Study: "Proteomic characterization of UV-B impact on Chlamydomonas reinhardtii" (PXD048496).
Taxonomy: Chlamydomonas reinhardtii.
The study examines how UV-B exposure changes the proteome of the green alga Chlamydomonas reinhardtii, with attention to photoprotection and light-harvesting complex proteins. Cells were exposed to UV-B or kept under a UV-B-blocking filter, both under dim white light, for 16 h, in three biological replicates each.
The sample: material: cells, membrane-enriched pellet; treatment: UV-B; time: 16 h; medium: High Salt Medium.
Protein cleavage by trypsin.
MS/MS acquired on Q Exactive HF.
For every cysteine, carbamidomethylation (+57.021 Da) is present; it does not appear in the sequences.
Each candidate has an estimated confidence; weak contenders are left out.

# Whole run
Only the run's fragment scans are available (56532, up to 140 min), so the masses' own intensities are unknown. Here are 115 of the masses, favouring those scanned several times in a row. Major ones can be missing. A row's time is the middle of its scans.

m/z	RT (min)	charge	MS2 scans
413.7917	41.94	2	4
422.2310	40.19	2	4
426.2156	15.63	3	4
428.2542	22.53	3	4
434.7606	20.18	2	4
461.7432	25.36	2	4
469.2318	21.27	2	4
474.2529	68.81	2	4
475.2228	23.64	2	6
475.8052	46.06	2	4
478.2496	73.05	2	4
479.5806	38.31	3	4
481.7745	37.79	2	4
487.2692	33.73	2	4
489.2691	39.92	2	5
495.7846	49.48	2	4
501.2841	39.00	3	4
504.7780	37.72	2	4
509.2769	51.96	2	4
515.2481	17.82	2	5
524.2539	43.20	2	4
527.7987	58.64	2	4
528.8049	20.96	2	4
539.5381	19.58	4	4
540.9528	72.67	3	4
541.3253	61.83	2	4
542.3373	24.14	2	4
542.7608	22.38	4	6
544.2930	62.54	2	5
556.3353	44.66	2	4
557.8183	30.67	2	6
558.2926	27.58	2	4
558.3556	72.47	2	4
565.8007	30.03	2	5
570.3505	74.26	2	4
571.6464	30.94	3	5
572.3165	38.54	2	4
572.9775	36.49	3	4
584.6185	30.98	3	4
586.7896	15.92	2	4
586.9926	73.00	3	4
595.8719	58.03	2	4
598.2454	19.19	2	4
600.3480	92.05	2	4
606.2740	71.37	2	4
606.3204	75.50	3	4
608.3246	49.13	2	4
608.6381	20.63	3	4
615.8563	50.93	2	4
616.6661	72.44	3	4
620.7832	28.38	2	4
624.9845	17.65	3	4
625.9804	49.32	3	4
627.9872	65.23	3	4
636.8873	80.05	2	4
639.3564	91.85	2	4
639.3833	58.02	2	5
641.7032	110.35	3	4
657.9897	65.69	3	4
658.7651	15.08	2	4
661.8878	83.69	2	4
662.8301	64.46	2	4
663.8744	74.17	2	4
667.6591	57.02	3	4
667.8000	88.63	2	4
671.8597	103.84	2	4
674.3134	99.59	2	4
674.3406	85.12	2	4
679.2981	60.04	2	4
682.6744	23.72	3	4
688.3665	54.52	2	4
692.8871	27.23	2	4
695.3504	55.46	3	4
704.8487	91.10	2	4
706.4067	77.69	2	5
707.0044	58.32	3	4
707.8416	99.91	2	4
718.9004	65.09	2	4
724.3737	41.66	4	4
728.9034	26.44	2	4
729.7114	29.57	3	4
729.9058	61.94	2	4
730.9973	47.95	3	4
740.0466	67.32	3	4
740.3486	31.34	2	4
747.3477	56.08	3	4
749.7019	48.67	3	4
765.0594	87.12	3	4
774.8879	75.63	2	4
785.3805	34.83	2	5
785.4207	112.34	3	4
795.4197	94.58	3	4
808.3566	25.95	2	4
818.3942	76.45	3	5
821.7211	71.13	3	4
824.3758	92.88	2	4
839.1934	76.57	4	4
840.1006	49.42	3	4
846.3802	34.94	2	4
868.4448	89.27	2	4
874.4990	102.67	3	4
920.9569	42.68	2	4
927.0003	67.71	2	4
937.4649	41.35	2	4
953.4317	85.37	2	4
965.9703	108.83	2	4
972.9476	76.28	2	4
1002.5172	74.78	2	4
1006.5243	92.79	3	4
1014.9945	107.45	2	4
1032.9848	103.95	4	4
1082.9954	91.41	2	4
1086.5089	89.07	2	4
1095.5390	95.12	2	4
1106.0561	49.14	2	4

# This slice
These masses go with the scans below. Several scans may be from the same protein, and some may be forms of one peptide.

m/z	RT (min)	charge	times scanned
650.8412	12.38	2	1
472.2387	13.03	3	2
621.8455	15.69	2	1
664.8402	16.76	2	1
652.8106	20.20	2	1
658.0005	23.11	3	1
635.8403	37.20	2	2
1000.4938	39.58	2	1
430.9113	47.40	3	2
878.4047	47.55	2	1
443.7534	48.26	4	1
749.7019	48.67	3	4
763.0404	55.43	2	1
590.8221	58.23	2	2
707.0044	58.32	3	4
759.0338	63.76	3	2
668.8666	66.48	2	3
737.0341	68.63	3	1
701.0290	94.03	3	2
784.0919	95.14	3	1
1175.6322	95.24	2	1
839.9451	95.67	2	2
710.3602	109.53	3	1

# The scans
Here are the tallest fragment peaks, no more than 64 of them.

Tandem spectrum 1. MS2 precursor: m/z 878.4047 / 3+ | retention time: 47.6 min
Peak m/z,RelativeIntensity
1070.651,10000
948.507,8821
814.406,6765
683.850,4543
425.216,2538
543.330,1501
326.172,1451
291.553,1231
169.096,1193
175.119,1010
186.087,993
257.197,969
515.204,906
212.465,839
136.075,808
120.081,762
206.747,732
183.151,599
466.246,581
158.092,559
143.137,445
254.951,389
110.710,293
Rank 1: unassigned

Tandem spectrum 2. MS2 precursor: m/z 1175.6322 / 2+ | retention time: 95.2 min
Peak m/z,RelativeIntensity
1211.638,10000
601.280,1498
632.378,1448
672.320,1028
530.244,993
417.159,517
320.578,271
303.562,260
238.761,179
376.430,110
Rank 1: [Formyl]-WAMLAAAGILIPEGLQANGANIK
Match confidence: 0.40
What each peak is: 417.159 [b3], 530.244 [b4], 601.280 [b5], 672.320 [b6], 1211.638 [y12]

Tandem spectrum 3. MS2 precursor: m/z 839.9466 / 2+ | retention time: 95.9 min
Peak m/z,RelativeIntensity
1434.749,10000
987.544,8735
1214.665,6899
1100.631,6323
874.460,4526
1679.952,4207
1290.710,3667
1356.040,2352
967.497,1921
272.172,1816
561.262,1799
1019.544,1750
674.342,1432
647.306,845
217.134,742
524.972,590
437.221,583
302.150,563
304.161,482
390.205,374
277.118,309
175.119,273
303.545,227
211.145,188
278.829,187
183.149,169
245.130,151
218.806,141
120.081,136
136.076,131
Rank 1: PFGYNLLTVLGAEER
Match confidence: 0.99
What each peak is: 120.081 [immonium F], 136.076 [immonium Y], 175.119 [y1], 217.134 [a2], 245.130 [b2], 302.150 [b3], 304.161 [y2], 561.262 [y5], 674.342 [y6], 874.460 [y8], 987.544 [y9], 1100.631 [y10], 1214.665 [y11], 1434.749 [y13]

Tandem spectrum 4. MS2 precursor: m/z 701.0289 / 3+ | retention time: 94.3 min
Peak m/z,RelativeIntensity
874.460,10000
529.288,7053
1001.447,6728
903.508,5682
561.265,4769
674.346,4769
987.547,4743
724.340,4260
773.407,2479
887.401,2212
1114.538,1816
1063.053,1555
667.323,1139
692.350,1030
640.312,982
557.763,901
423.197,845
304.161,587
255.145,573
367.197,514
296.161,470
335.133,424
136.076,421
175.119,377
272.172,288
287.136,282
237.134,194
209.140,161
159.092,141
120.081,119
Against scan 3, the neutral mass is about 422.19 Da heavier. The peaks in common include scan 3's y1, y2, y5, y6, y8 and y9. Shifted by that mass: scan 3's b2 to 667.323 (b6 here), b3 to 724.340 (b7 here).
Rank 1: HVADPFGYNLLTVLGAEER
Match confidence: 0.99
What each peak is: 120.081 [immonium F], 136.076 [immonium Y], 175.119 [y1], 209.140 [a2], 237.134 [b2], 287.136 [y2-NH3], 304.161 [y2], 335.133 [internal-GYN], 423.197 [b4], 557.763 [b10²⁺], 561.265 [y5], 667.323 [b6], 674.346 [y6], 724.340 [b7], 773.407 [y7], 874.460 [y8], 887.401 [b8], 987.547 [y9], 1001.447 [b9], 1114.538 [b10]

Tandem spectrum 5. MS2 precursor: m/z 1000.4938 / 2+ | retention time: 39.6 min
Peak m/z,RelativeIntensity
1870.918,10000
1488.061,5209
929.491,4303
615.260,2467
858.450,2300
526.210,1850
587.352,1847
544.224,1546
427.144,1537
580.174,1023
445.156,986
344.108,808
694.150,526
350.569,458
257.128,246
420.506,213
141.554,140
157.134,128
Rank 1: [Formyl]-ADETVAVEEVAAAEPASGKK
Match confidence: 0.40
What each peak is: 344.108 [b3], 427.144 [b4-H2O], 445.156 [b4], 526.210 [b5-H2O], 544.224 [b5], 587.352 [y6], 615.260 [b6]

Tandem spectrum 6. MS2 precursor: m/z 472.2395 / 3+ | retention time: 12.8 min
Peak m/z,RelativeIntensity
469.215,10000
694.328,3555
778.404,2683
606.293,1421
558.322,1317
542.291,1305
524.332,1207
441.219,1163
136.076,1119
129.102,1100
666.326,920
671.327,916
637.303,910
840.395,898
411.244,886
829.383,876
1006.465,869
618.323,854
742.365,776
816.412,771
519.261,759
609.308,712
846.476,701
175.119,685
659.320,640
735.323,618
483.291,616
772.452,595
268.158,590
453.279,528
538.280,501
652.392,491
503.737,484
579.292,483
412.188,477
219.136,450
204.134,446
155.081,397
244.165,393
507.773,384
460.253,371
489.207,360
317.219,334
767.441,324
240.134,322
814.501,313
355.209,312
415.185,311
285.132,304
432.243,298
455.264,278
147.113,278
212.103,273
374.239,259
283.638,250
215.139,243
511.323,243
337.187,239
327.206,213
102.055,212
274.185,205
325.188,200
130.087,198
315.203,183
Rank 1: RN[Ammonia-loss]GTGPAGYSPGIGK
Match confidence: 0.70
What each peak is: 129.102 [y1-H2O], 130.087 [y1-NH3], 136.076 [immonium Y], 147.113 [y1], 155.081 [internal-GP], 204.134 [y2], 283.638 [b6²⁺], 317.219 [y3], 325.188 [internal-PGIG], 374.239 [y4], 412.188 [b4], 441.219 [a5], 469.215 [b5], 558.322 [y6], 606.293 [b13²⁺], 609.308 [a7], 637.303 [b7], 666.326 [a8], 694.328 [b8], 778.404 [y8]

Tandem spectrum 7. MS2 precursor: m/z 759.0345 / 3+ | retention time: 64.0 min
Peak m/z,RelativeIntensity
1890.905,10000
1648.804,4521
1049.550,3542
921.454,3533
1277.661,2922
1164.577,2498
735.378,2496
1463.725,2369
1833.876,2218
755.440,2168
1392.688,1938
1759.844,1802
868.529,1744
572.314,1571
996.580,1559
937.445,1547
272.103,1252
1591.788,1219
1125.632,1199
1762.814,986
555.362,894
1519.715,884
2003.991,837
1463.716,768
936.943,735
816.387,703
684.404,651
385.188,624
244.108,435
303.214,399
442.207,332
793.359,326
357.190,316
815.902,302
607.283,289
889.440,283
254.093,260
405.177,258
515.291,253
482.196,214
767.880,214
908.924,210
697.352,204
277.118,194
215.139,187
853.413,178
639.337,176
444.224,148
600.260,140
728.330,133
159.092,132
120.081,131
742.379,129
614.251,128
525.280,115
Rank 1: [Formyl]-GWLGGQGGAADLDKWYGPDRK
Match confidence: 0.80
What each peak is: 159.092 [immonium W], 244.108 [a2], 254.093 [b2-H2O], 272.103 [b2], 303.214 [y2], 357.190 [a3], 385.188 [b3], 442.207 [b4], 515.291 [y4], 525.280 [y8²⁺], 572.314 [y5], 639.337 [y10²⁺], 735.378 [y6], 767.880 [y13²⁺], 815.902 [y15-H2O²⁺], 816.387 [y15-NH3²⁺], 908.924 [y17-NH3²⁺], 921.454 [y7], 936.943 [y18-H2O²⁺], 937.445 [y18-NH3²⁺], 1049.550 [y8], 1164.577 [y9], 1277.661 [y10], 1392.688 [y11], 1463.725 [y12], 1591.788 [y14], 1648.804 [y15], 1759.844 [y16-NH3], 1833.876 [y17], 1890.905 [y18], 2003.991 [y19]

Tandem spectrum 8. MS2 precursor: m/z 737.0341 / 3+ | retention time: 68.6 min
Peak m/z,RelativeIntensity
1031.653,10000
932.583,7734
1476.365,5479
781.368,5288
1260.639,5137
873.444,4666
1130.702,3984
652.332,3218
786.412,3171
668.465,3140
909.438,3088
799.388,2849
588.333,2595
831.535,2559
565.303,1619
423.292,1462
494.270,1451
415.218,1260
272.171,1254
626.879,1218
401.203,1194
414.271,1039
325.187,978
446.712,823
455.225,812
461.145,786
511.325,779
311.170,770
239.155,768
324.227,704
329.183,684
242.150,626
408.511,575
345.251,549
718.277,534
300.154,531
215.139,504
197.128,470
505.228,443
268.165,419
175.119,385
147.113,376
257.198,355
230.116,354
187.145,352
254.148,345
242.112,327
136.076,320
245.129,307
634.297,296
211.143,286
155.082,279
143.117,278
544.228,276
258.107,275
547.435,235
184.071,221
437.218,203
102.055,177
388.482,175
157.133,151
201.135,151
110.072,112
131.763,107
Rank 1: ITAEVESSIAGLEQESASM[Oxidation]LK
Match confidence: 0.90
What each peak is: 102.055 [immonium E], 147.113 [y1], 187.145 [a2], 197.128 [b2-H2O], 215.139 [b2], 242.150 [internal-IAG], 268.165 [b3-H2O], 300.154 [internal-AEV], 329.183 [internal-SIAG], 401.203 [internal-TAEV], 415.218 [b4], 446.712 [y8-NH3²⁺], 455.225 [y8²⁺], 494.270 [y4], 565.303 [y5], 588.333 [y6-CH4SO], 652.332 [y6], 781.368 [y7], 799.388 [b8-H2O], 909.438 [y8]

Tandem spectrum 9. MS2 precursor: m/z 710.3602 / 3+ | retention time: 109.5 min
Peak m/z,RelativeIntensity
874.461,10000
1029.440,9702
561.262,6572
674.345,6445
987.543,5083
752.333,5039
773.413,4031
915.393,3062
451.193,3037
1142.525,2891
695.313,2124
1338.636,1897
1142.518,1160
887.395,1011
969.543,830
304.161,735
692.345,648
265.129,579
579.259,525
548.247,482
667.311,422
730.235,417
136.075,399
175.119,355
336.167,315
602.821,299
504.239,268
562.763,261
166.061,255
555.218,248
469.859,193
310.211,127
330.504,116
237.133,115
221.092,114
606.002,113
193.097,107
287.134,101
Relative to scan 4, the neutral mass is about 27.99 Da heavier. Shared peaks include scan 4's y1, y2, y5, y6, y7, y8 and y9. Shifted by that mass: scan 4's b2 to 265.129, b4 to 451.193, b6 to 695.313, b7 to 752.333, b8 to 915.393.
Rank 1: [Formyl]-HVADPFGYNLLTVLGAEER
Match confidence: 0.85
What each peak is: 136.075 [immonium Y], 166.061 [b1], 175.119 [y1], 193.097 [internal-GY-CO], 221.092 [internal-GY], 237.133 [a2], 265.129 [b2], 287.134 [y2-NH3], 304.161 [y2], 336.167 [b3], 451.193 [b4], 504.239 [y4], 548.247 [b5], 561.262 [y5], 562.763 [b10-H2O²⁺], 579.259 [internal-PFGYN], 674.345 [y6], 695.313 [b6], 752.333 [b7], 773.413 [y7], 874.461 [y8], 915.393 [b8], 969.543 [y9-H2O], 987.543 [y9], 1029.440 [b9], 1142.525 [b10], 1338.636 [b12-H2O]

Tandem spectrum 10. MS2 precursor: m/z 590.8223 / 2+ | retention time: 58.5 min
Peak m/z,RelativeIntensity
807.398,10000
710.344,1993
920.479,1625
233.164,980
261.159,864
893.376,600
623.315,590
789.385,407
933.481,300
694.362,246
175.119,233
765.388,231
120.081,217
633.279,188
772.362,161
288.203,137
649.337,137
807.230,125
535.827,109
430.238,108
Rank 1: LFLPSGLYDR
Match confidence: 0.99
What each peak is: 120.081 [immonium F], 175.119 [y1], 233.164 [a2], 261.159 [b2], 623.315 [y5], 710.344 [y6], 789.385 [y7-H2O], 807.398 [y7], 920.479 [y8]

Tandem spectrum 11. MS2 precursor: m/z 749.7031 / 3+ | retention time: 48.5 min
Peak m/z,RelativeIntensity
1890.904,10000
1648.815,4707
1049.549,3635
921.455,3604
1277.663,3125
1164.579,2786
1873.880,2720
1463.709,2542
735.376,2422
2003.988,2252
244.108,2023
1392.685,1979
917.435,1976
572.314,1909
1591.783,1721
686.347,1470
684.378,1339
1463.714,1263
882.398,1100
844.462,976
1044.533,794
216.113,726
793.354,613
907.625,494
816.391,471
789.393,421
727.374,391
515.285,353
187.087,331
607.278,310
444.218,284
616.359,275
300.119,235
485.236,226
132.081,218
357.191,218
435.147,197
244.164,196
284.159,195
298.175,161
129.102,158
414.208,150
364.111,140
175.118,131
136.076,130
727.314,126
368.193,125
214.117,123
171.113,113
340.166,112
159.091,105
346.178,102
Rank 1: GWLGGQGGAADLDKWYGPDRK
Match confidence: 0.99
What each peak is: 129.102 [y1-H2O], 136.076 [immonium Y], 159.091 [immonium W], 171.113 [internal-LG], 216.113 [a2], 244.108 [b2], 357.191 [b3], 368.193 [y6²⁺], 414.208 [b4], 572.314 [y5], 735.376 [y6], 816.391 [y15-NH3²⁺], 917.435 [y17²⁺], 921.455 [y7], 1049.549 [y8], 1164.579 [y9], 1277.663 [y10], 1392.685 [y11], 1463.714 [y12], 1591.783 [y14], 1648.815 [y15], 1873.880 [y18-NH3], 1890.904 [y18], 2003.988 [y19]

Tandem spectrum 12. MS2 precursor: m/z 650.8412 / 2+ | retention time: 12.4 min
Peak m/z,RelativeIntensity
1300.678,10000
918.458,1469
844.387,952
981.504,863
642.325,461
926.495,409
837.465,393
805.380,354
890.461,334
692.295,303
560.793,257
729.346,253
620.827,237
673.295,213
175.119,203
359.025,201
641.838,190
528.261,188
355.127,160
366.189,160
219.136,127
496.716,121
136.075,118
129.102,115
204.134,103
Rank 1: YRENELLHAR
Match confidence: 0.99
What each peak is: 136.075 [immonium Y], 175.119 [y1], 366.189 [y3-NH3], 528.261 [b8²⁺], 560.793 [y9-NH3²⁺], 641.838 [precursor-H2O²⁺], 642.325 [precursor-NH3²⁺], 692.295 [b5], 805.380 [b6], 890.461 [a7], 918.458 [b7], 981.504 [y8]

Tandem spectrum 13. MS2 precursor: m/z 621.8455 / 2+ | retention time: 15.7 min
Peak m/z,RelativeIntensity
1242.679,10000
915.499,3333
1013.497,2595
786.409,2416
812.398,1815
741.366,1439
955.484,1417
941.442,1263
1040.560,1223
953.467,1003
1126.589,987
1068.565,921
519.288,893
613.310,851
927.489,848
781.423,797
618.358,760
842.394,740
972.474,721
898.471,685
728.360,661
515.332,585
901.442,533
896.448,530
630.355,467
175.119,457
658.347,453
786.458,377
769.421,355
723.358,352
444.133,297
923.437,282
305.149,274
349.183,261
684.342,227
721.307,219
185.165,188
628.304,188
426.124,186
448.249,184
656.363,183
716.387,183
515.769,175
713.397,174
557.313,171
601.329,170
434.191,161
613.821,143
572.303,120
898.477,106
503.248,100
Rank 1: VLDERDNLIR
Match confidence: 0.99
What each peak is: 175.119 [y1], 185.165 [a2], 515.332 [y4], 515.769 [y8²⁺], 572.303 [y9²⁺], 630.355 [y5], 728.360 [b6], 769.421 [y6-NH3], 786.458 [y6], 842.394 [b7], 898.471 [y7-NH3], 915.499 [y7], 927.489 [a8], 955.484 [b8], 1013.497 [y8-NH3], 1068.565 [b9], 1126.589 [y9-NH3], 1242.679 [precursor]

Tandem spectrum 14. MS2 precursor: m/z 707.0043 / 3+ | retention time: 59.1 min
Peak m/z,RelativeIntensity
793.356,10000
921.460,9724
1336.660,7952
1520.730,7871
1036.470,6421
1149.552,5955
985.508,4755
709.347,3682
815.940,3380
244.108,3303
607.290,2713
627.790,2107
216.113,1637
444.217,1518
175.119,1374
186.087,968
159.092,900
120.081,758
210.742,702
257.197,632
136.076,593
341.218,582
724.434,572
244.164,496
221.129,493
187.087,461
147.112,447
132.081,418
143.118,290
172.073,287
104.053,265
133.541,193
Relative to scan 11, the neutral mass is about 128.10 Da lighter. Recurring here: that scan's b2. Shifted by that mass: scan 11's y5 to 444.217 (y4 here), y6 to 607.290 (y5 here), y7 to 793.356 (y6 here), y8 to 921.460 (y7 here), y9 to 1036.470 (y8 here).
Rank 1: GWLGGQGGAADLDKWYGPDR
Match confidence: 0.90
What each peak is: 136.076 [immonium Y], 159.092 [immonium W], 175.119 [y1], 186.087 [internal-GQ], 216.113 [a2], 244.108 [b2], 444.217 [y4], 607.290 [y5], 793.356 [y6], 921.460 [y7], 1036.470 [y8], 1149.552 [y9], 1520.730 [y14]

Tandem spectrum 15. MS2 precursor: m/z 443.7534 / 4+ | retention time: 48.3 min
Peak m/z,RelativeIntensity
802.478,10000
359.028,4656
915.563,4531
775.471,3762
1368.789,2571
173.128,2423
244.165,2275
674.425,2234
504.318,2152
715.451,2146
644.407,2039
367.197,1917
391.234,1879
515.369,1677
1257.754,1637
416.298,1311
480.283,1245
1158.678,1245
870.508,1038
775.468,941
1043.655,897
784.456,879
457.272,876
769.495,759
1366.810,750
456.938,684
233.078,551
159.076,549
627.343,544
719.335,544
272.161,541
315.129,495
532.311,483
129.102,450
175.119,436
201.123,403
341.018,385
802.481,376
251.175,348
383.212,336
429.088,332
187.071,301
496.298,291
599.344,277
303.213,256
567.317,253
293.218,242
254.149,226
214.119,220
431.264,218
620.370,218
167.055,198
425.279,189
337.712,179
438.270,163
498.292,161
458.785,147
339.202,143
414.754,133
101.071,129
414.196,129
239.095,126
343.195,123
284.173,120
Rank 1: SLDAQVDKISAEVLKR
Match confidence: 0.98
What each peak is: 101.071 [immonium Q], 159.076 [internal-SA], 173.128 [a2], 175.119 [y1], 187.071 [internal-DA], 201.123 [b2], 254.149 [internal-ISA-H2O], 272.161 [internal-ISA], 303.213 [y2], 315.129 [internal-DAQ], 343.195 [internal-VDK], 414.196 [internal-DAQV], 416.298 [y3], 515.369 [y4], 620.370 [y11-H2O²⁺], 644.407 [y5], 715.451 [y6], 802.478 [y7], 915.563 [y8], 1043.655 [y9], 1158.678 [y10], 1257.754 [y11], 1368.789 [y12-NH3]

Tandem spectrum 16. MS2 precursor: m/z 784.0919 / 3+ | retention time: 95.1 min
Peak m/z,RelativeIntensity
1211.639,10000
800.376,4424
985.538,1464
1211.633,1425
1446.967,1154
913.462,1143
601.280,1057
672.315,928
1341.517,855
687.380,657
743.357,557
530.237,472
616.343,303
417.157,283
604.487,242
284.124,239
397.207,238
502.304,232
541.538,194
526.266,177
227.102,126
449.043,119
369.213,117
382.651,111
Rank 1: [Formyl]-WAMLAAAGILIPEGLQANGANIK
Match confidence: 0.90
What each peak is: 227.102 [internal-PE], 284.124 [internal-PEG], 397.207 [internal-IPEG], 417.157 [b3], 502.304 [y5], 530.237 [b4], 601.280 [b5], 616.343 [y6], 672.315 [b6], 687.380 [y7], 743.357 [b7], 800.376 [b8], 913.462 [b9], 985.538 [y10], 1211.639 [y12]

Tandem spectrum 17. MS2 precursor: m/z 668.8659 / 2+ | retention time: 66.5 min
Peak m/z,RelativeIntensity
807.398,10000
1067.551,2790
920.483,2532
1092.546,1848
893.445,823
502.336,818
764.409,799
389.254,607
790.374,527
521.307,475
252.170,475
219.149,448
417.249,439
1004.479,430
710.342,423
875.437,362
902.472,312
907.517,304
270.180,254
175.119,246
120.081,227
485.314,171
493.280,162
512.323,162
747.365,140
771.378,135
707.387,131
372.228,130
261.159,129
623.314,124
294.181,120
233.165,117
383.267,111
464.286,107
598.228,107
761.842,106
Relative to scan 10, the neutral mass is about 156.09 Da heavier. Recurring here: scan 10's y1, y5, y6, y7 and y8. Shifted by that mass: that scan's b2 to 417.249 (b3 here).
Rank 1: [Formyl]-KLFLPSGLYDR
Match confidence: 0.65
Other candidates: K[Formyl]LFLPSGLYDR (confidence 0.20)
What each peak is, taking the likeliest candidate: 120.081 [immonium F], 175.119 [y1], 233.165 [internal-LF-CO], 252.170 [b2-H2O], 261.159 [internal-LF], 270.180 [b2], 389.254 [a3], 417.249 [b3], 512.323 [b4-H2O], 623.314 [y5], 710.342 [y6], 790.374 [y7-NH3], 807.398 [y7], 902.472 [y8-H2O], 920.483 [y8], 1067.551 [y9]

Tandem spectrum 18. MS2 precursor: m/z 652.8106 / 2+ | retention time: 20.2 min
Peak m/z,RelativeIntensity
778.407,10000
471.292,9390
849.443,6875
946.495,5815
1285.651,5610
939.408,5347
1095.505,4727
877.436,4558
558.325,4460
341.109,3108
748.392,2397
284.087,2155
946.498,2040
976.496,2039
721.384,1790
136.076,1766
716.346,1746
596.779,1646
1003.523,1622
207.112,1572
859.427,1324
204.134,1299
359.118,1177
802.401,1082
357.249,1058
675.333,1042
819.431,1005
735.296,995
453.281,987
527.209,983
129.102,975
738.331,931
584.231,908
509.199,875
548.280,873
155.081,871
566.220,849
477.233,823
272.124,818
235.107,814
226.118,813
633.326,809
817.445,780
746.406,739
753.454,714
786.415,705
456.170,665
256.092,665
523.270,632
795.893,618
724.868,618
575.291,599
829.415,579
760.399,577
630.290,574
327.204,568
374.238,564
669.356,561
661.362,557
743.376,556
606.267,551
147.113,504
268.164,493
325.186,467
Rank 1: no reliable match

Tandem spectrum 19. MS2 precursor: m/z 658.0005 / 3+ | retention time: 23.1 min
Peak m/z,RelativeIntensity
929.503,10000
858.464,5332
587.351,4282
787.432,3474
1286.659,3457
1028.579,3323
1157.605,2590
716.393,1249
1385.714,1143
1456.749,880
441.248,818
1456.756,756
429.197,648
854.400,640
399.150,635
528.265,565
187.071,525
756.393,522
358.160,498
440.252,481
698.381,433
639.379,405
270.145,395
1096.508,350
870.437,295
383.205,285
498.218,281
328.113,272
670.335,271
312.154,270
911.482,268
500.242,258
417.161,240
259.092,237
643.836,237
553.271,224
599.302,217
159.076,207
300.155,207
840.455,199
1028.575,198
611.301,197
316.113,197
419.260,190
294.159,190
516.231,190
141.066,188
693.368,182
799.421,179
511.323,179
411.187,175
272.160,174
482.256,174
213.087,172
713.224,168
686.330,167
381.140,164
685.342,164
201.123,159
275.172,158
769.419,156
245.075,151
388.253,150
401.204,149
Rank 1: ADETVAVEEVAAAEPASGKK
Match confidence: 0.99
What each peak is: 159.076 [a2], 187.071 [b2], 201.123 [internal-TV], 245.075 [internal-DE], 259.092 [internal-EE], 272.160 [internal-TVA], 300.155 [internal-AVE], 316.113 [b3], 358.160 [internal-VEE], 399.150 [b4-H2O], 401.204 [internal-ETVA], 417.161 [b4], 419.260 [y4], 429.197 [internal-AVEE], 441.248 [internal-PASGK], 498.218 [b5-H2O], 516.231 [b5], 587.351 [y6], 643.836 [y13²⁺], 686.330 [b7], 693.368 [y14²⁺], 698.381 [y7-H2O], 716.393 [y7], 769.419 [y8-H2O], 787.432 [y8], 840.455 [y9-H2O], 858.464 [y9], 911.482 [y10-H2O], 929.503 [y10], 1028.575 [y11], 1096.508 [b11-H2O], 1157.605 [y12], 1286.659 [y13], 1385.714 [y14], 1456.756 [y15]

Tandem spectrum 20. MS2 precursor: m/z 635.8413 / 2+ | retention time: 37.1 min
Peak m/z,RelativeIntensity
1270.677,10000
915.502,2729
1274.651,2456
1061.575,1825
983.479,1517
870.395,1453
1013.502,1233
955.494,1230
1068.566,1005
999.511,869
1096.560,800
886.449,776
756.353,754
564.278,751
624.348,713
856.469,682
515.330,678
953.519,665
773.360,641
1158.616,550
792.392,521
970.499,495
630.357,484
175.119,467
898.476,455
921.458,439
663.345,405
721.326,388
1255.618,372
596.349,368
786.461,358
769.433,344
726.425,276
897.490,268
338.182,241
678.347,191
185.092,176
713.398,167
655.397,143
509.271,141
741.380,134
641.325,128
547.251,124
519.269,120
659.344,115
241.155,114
Compared with scan 13, this peptide measures about 27.99 Da heavier. Shared peaks include that scan's y1, y4, y5, y6 and y7. Shifted by that mass: that scan's b6 to 756.353, b7 to 870.395, b8 to 983.479, b9 to 1096.560.
Rank 1: [Formyl]-VLDERDNLIR
Match confidence: 0.80
What each peak is: 175.119 [y1], 241.155 [b2], 515.330 [y4], 630.357 [y5], 641.325 [b5], 756.353 [b6], 769.433 [y6-NH3], 786.461 [y6], 870.395 [b7], 897.490 [y7-H2O], 898.476 [y7-NH3], 915.502 [y7], 983.479 [b8], 1013.502 [y8-NH3], 1068.566 [a9], 1096.560 [b9], 1270.677 [precursor]

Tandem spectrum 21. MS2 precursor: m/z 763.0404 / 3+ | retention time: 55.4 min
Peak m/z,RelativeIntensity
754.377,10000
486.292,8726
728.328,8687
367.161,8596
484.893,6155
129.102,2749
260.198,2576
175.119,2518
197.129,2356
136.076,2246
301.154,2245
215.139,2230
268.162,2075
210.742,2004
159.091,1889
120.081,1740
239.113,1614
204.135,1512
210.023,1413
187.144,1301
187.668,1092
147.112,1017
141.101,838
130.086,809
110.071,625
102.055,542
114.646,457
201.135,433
Rank 1: no peptide assigned

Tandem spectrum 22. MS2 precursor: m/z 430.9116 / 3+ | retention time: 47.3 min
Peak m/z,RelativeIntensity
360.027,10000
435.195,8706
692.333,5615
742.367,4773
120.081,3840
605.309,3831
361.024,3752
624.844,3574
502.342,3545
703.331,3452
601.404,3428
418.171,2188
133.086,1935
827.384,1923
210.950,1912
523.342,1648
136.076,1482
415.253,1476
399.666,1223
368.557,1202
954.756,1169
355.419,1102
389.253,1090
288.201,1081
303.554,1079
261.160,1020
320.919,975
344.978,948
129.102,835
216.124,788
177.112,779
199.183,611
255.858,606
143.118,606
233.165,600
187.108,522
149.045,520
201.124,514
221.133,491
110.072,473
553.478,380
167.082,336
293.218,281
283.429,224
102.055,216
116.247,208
Rank 1: KLFLPSGLYD[Dehydrated]R
Match confidence: 0.85
What each peak is: 120.081 [immonium F], 136.076 [immonium Y], 389.253 [b3], 418.171 [y3-NH3], 435.195 [y3], 502.342 [b4], 605.309 [y5], 692.333 [y6]

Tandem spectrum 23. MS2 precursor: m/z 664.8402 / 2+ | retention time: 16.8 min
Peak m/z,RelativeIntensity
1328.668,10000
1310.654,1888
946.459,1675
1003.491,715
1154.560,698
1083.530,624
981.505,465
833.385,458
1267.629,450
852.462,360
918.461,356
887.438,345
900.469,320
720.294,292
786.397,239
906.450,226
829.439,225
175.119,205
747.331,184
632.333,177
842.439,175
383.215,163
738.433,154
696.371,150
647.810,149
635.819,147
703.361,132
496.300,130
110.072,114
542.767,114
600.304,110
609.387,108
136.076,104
Relative to scan 12, the neutral mass is about 28.00 Da heavier. Recurring here: that scan's y1 and y8. Moved by the same mass: scan 12's b5 to 720.294, b6 to 833.385, b7 to 946.459.
Rank 1: [Formyl]-YRENELLHAR
Match confidence: 0.80
What each peak is: 110.072 [immonium H], 136.076 [immonium Y], 175.119 [y1], 383.215 [y3], 496.300 [y4], 609.387 [y5], 720.294 [b5], 738.433 [y6], 833.385 [b6], 852.462 [y7], 946.459 [b7], 981.505 [y8], 1083.530 [b8], 1154.560 [b9], 1328.668 [precursor]

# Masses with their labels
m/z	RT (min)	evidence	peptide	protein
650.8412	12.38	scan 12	YRENELLHAR	lhcb5
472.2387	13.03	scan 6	RN[Ammonia-loss]GTGPAGYSPGIGK (uncertain)	lhcb5, if the peptide is right
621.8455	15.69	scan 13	VLDERDNLIR	ATPF2
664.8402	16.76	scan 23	[Formyl]-YRENELLHAR (uncertain)	lhcb5, if the peptide is right
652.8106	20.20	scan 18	unknown	-
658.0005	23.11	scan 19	ADETVAVEEVAAAEPASGKK	Uncharacterized protein (A8HRZ0)
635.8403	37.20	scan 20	[Formyl]-VLDERDNLIR (uncertain)	ATPF2, if the peptide is right
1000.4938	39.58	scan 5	[Formyl]-ADETVAVEEVAAAEPASGKK (only a guess)	Uncharacterized protein (A8HRZ0), if the peptide is right
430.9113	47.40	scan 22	KLFLPSGLYD[Dehydrated]R	lhcb5
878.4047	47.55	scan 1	unknown	-
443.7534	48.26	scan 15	SLDAQVDKISAEVLKR	ATPF2
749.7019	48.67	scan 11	GWLGGQGGAADLDKWYGPDRK	lhcb5
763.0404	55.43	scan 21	unknown	-
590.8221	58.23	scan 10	LFLPSGLYDR	lhcb5
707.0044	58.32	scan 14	GWLGGQGGAADLDKWYGPDR	lhcb5
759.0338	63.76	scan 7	[Formyl]-GWLGGQGGAADLDKWYGPDRK (uncertain)	lhcb5, if the peptide is right
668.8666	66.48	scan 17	[Formyl]-KLFLPSGLYDR (site uncertain)	lhcb5
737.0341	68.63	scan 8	ITAEVESSIAGLEQESASM[Oxidation]LK	ATPF2
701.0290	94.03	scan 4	HVADPFGYNLLTVLGAEER	lhcb5
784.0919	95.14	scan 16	[Formyl]-WAMLAAAGILIPEGLQANGANIK	lhcb5
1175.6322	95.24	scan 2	[Formyl]-WAMLAAAGILIPEGLQANGANIK (only a guess)	lhcb5, if the peptide is right
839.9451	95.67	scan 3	PFGYNLLTVLGAEER	lhcb5
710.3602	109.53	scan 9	[Formyl]-HVADPFGYNLLTVLGAEER	lhcb5

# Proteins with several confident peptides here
- Scans 3, 4, 9, 10, 11, 12, 14, 16, 17 and 22: 8 peptides of Chlorophyll a-b binding protein, chloroplastic (lhcb5, Q9FEK6). These scans cover residues 38-68, 100-132 and 267-285 of its 289 residues. Scans 2, 6, 7 and 23 may belong here too.
- Scans 8, 13 and 15: 3 peptides of ATP synthase subunit b', chloroplastic (ATPF2, A8J785). These scans cover residues 99-108 and 165-201 of its 209 residues. Scan 20 may belong here too.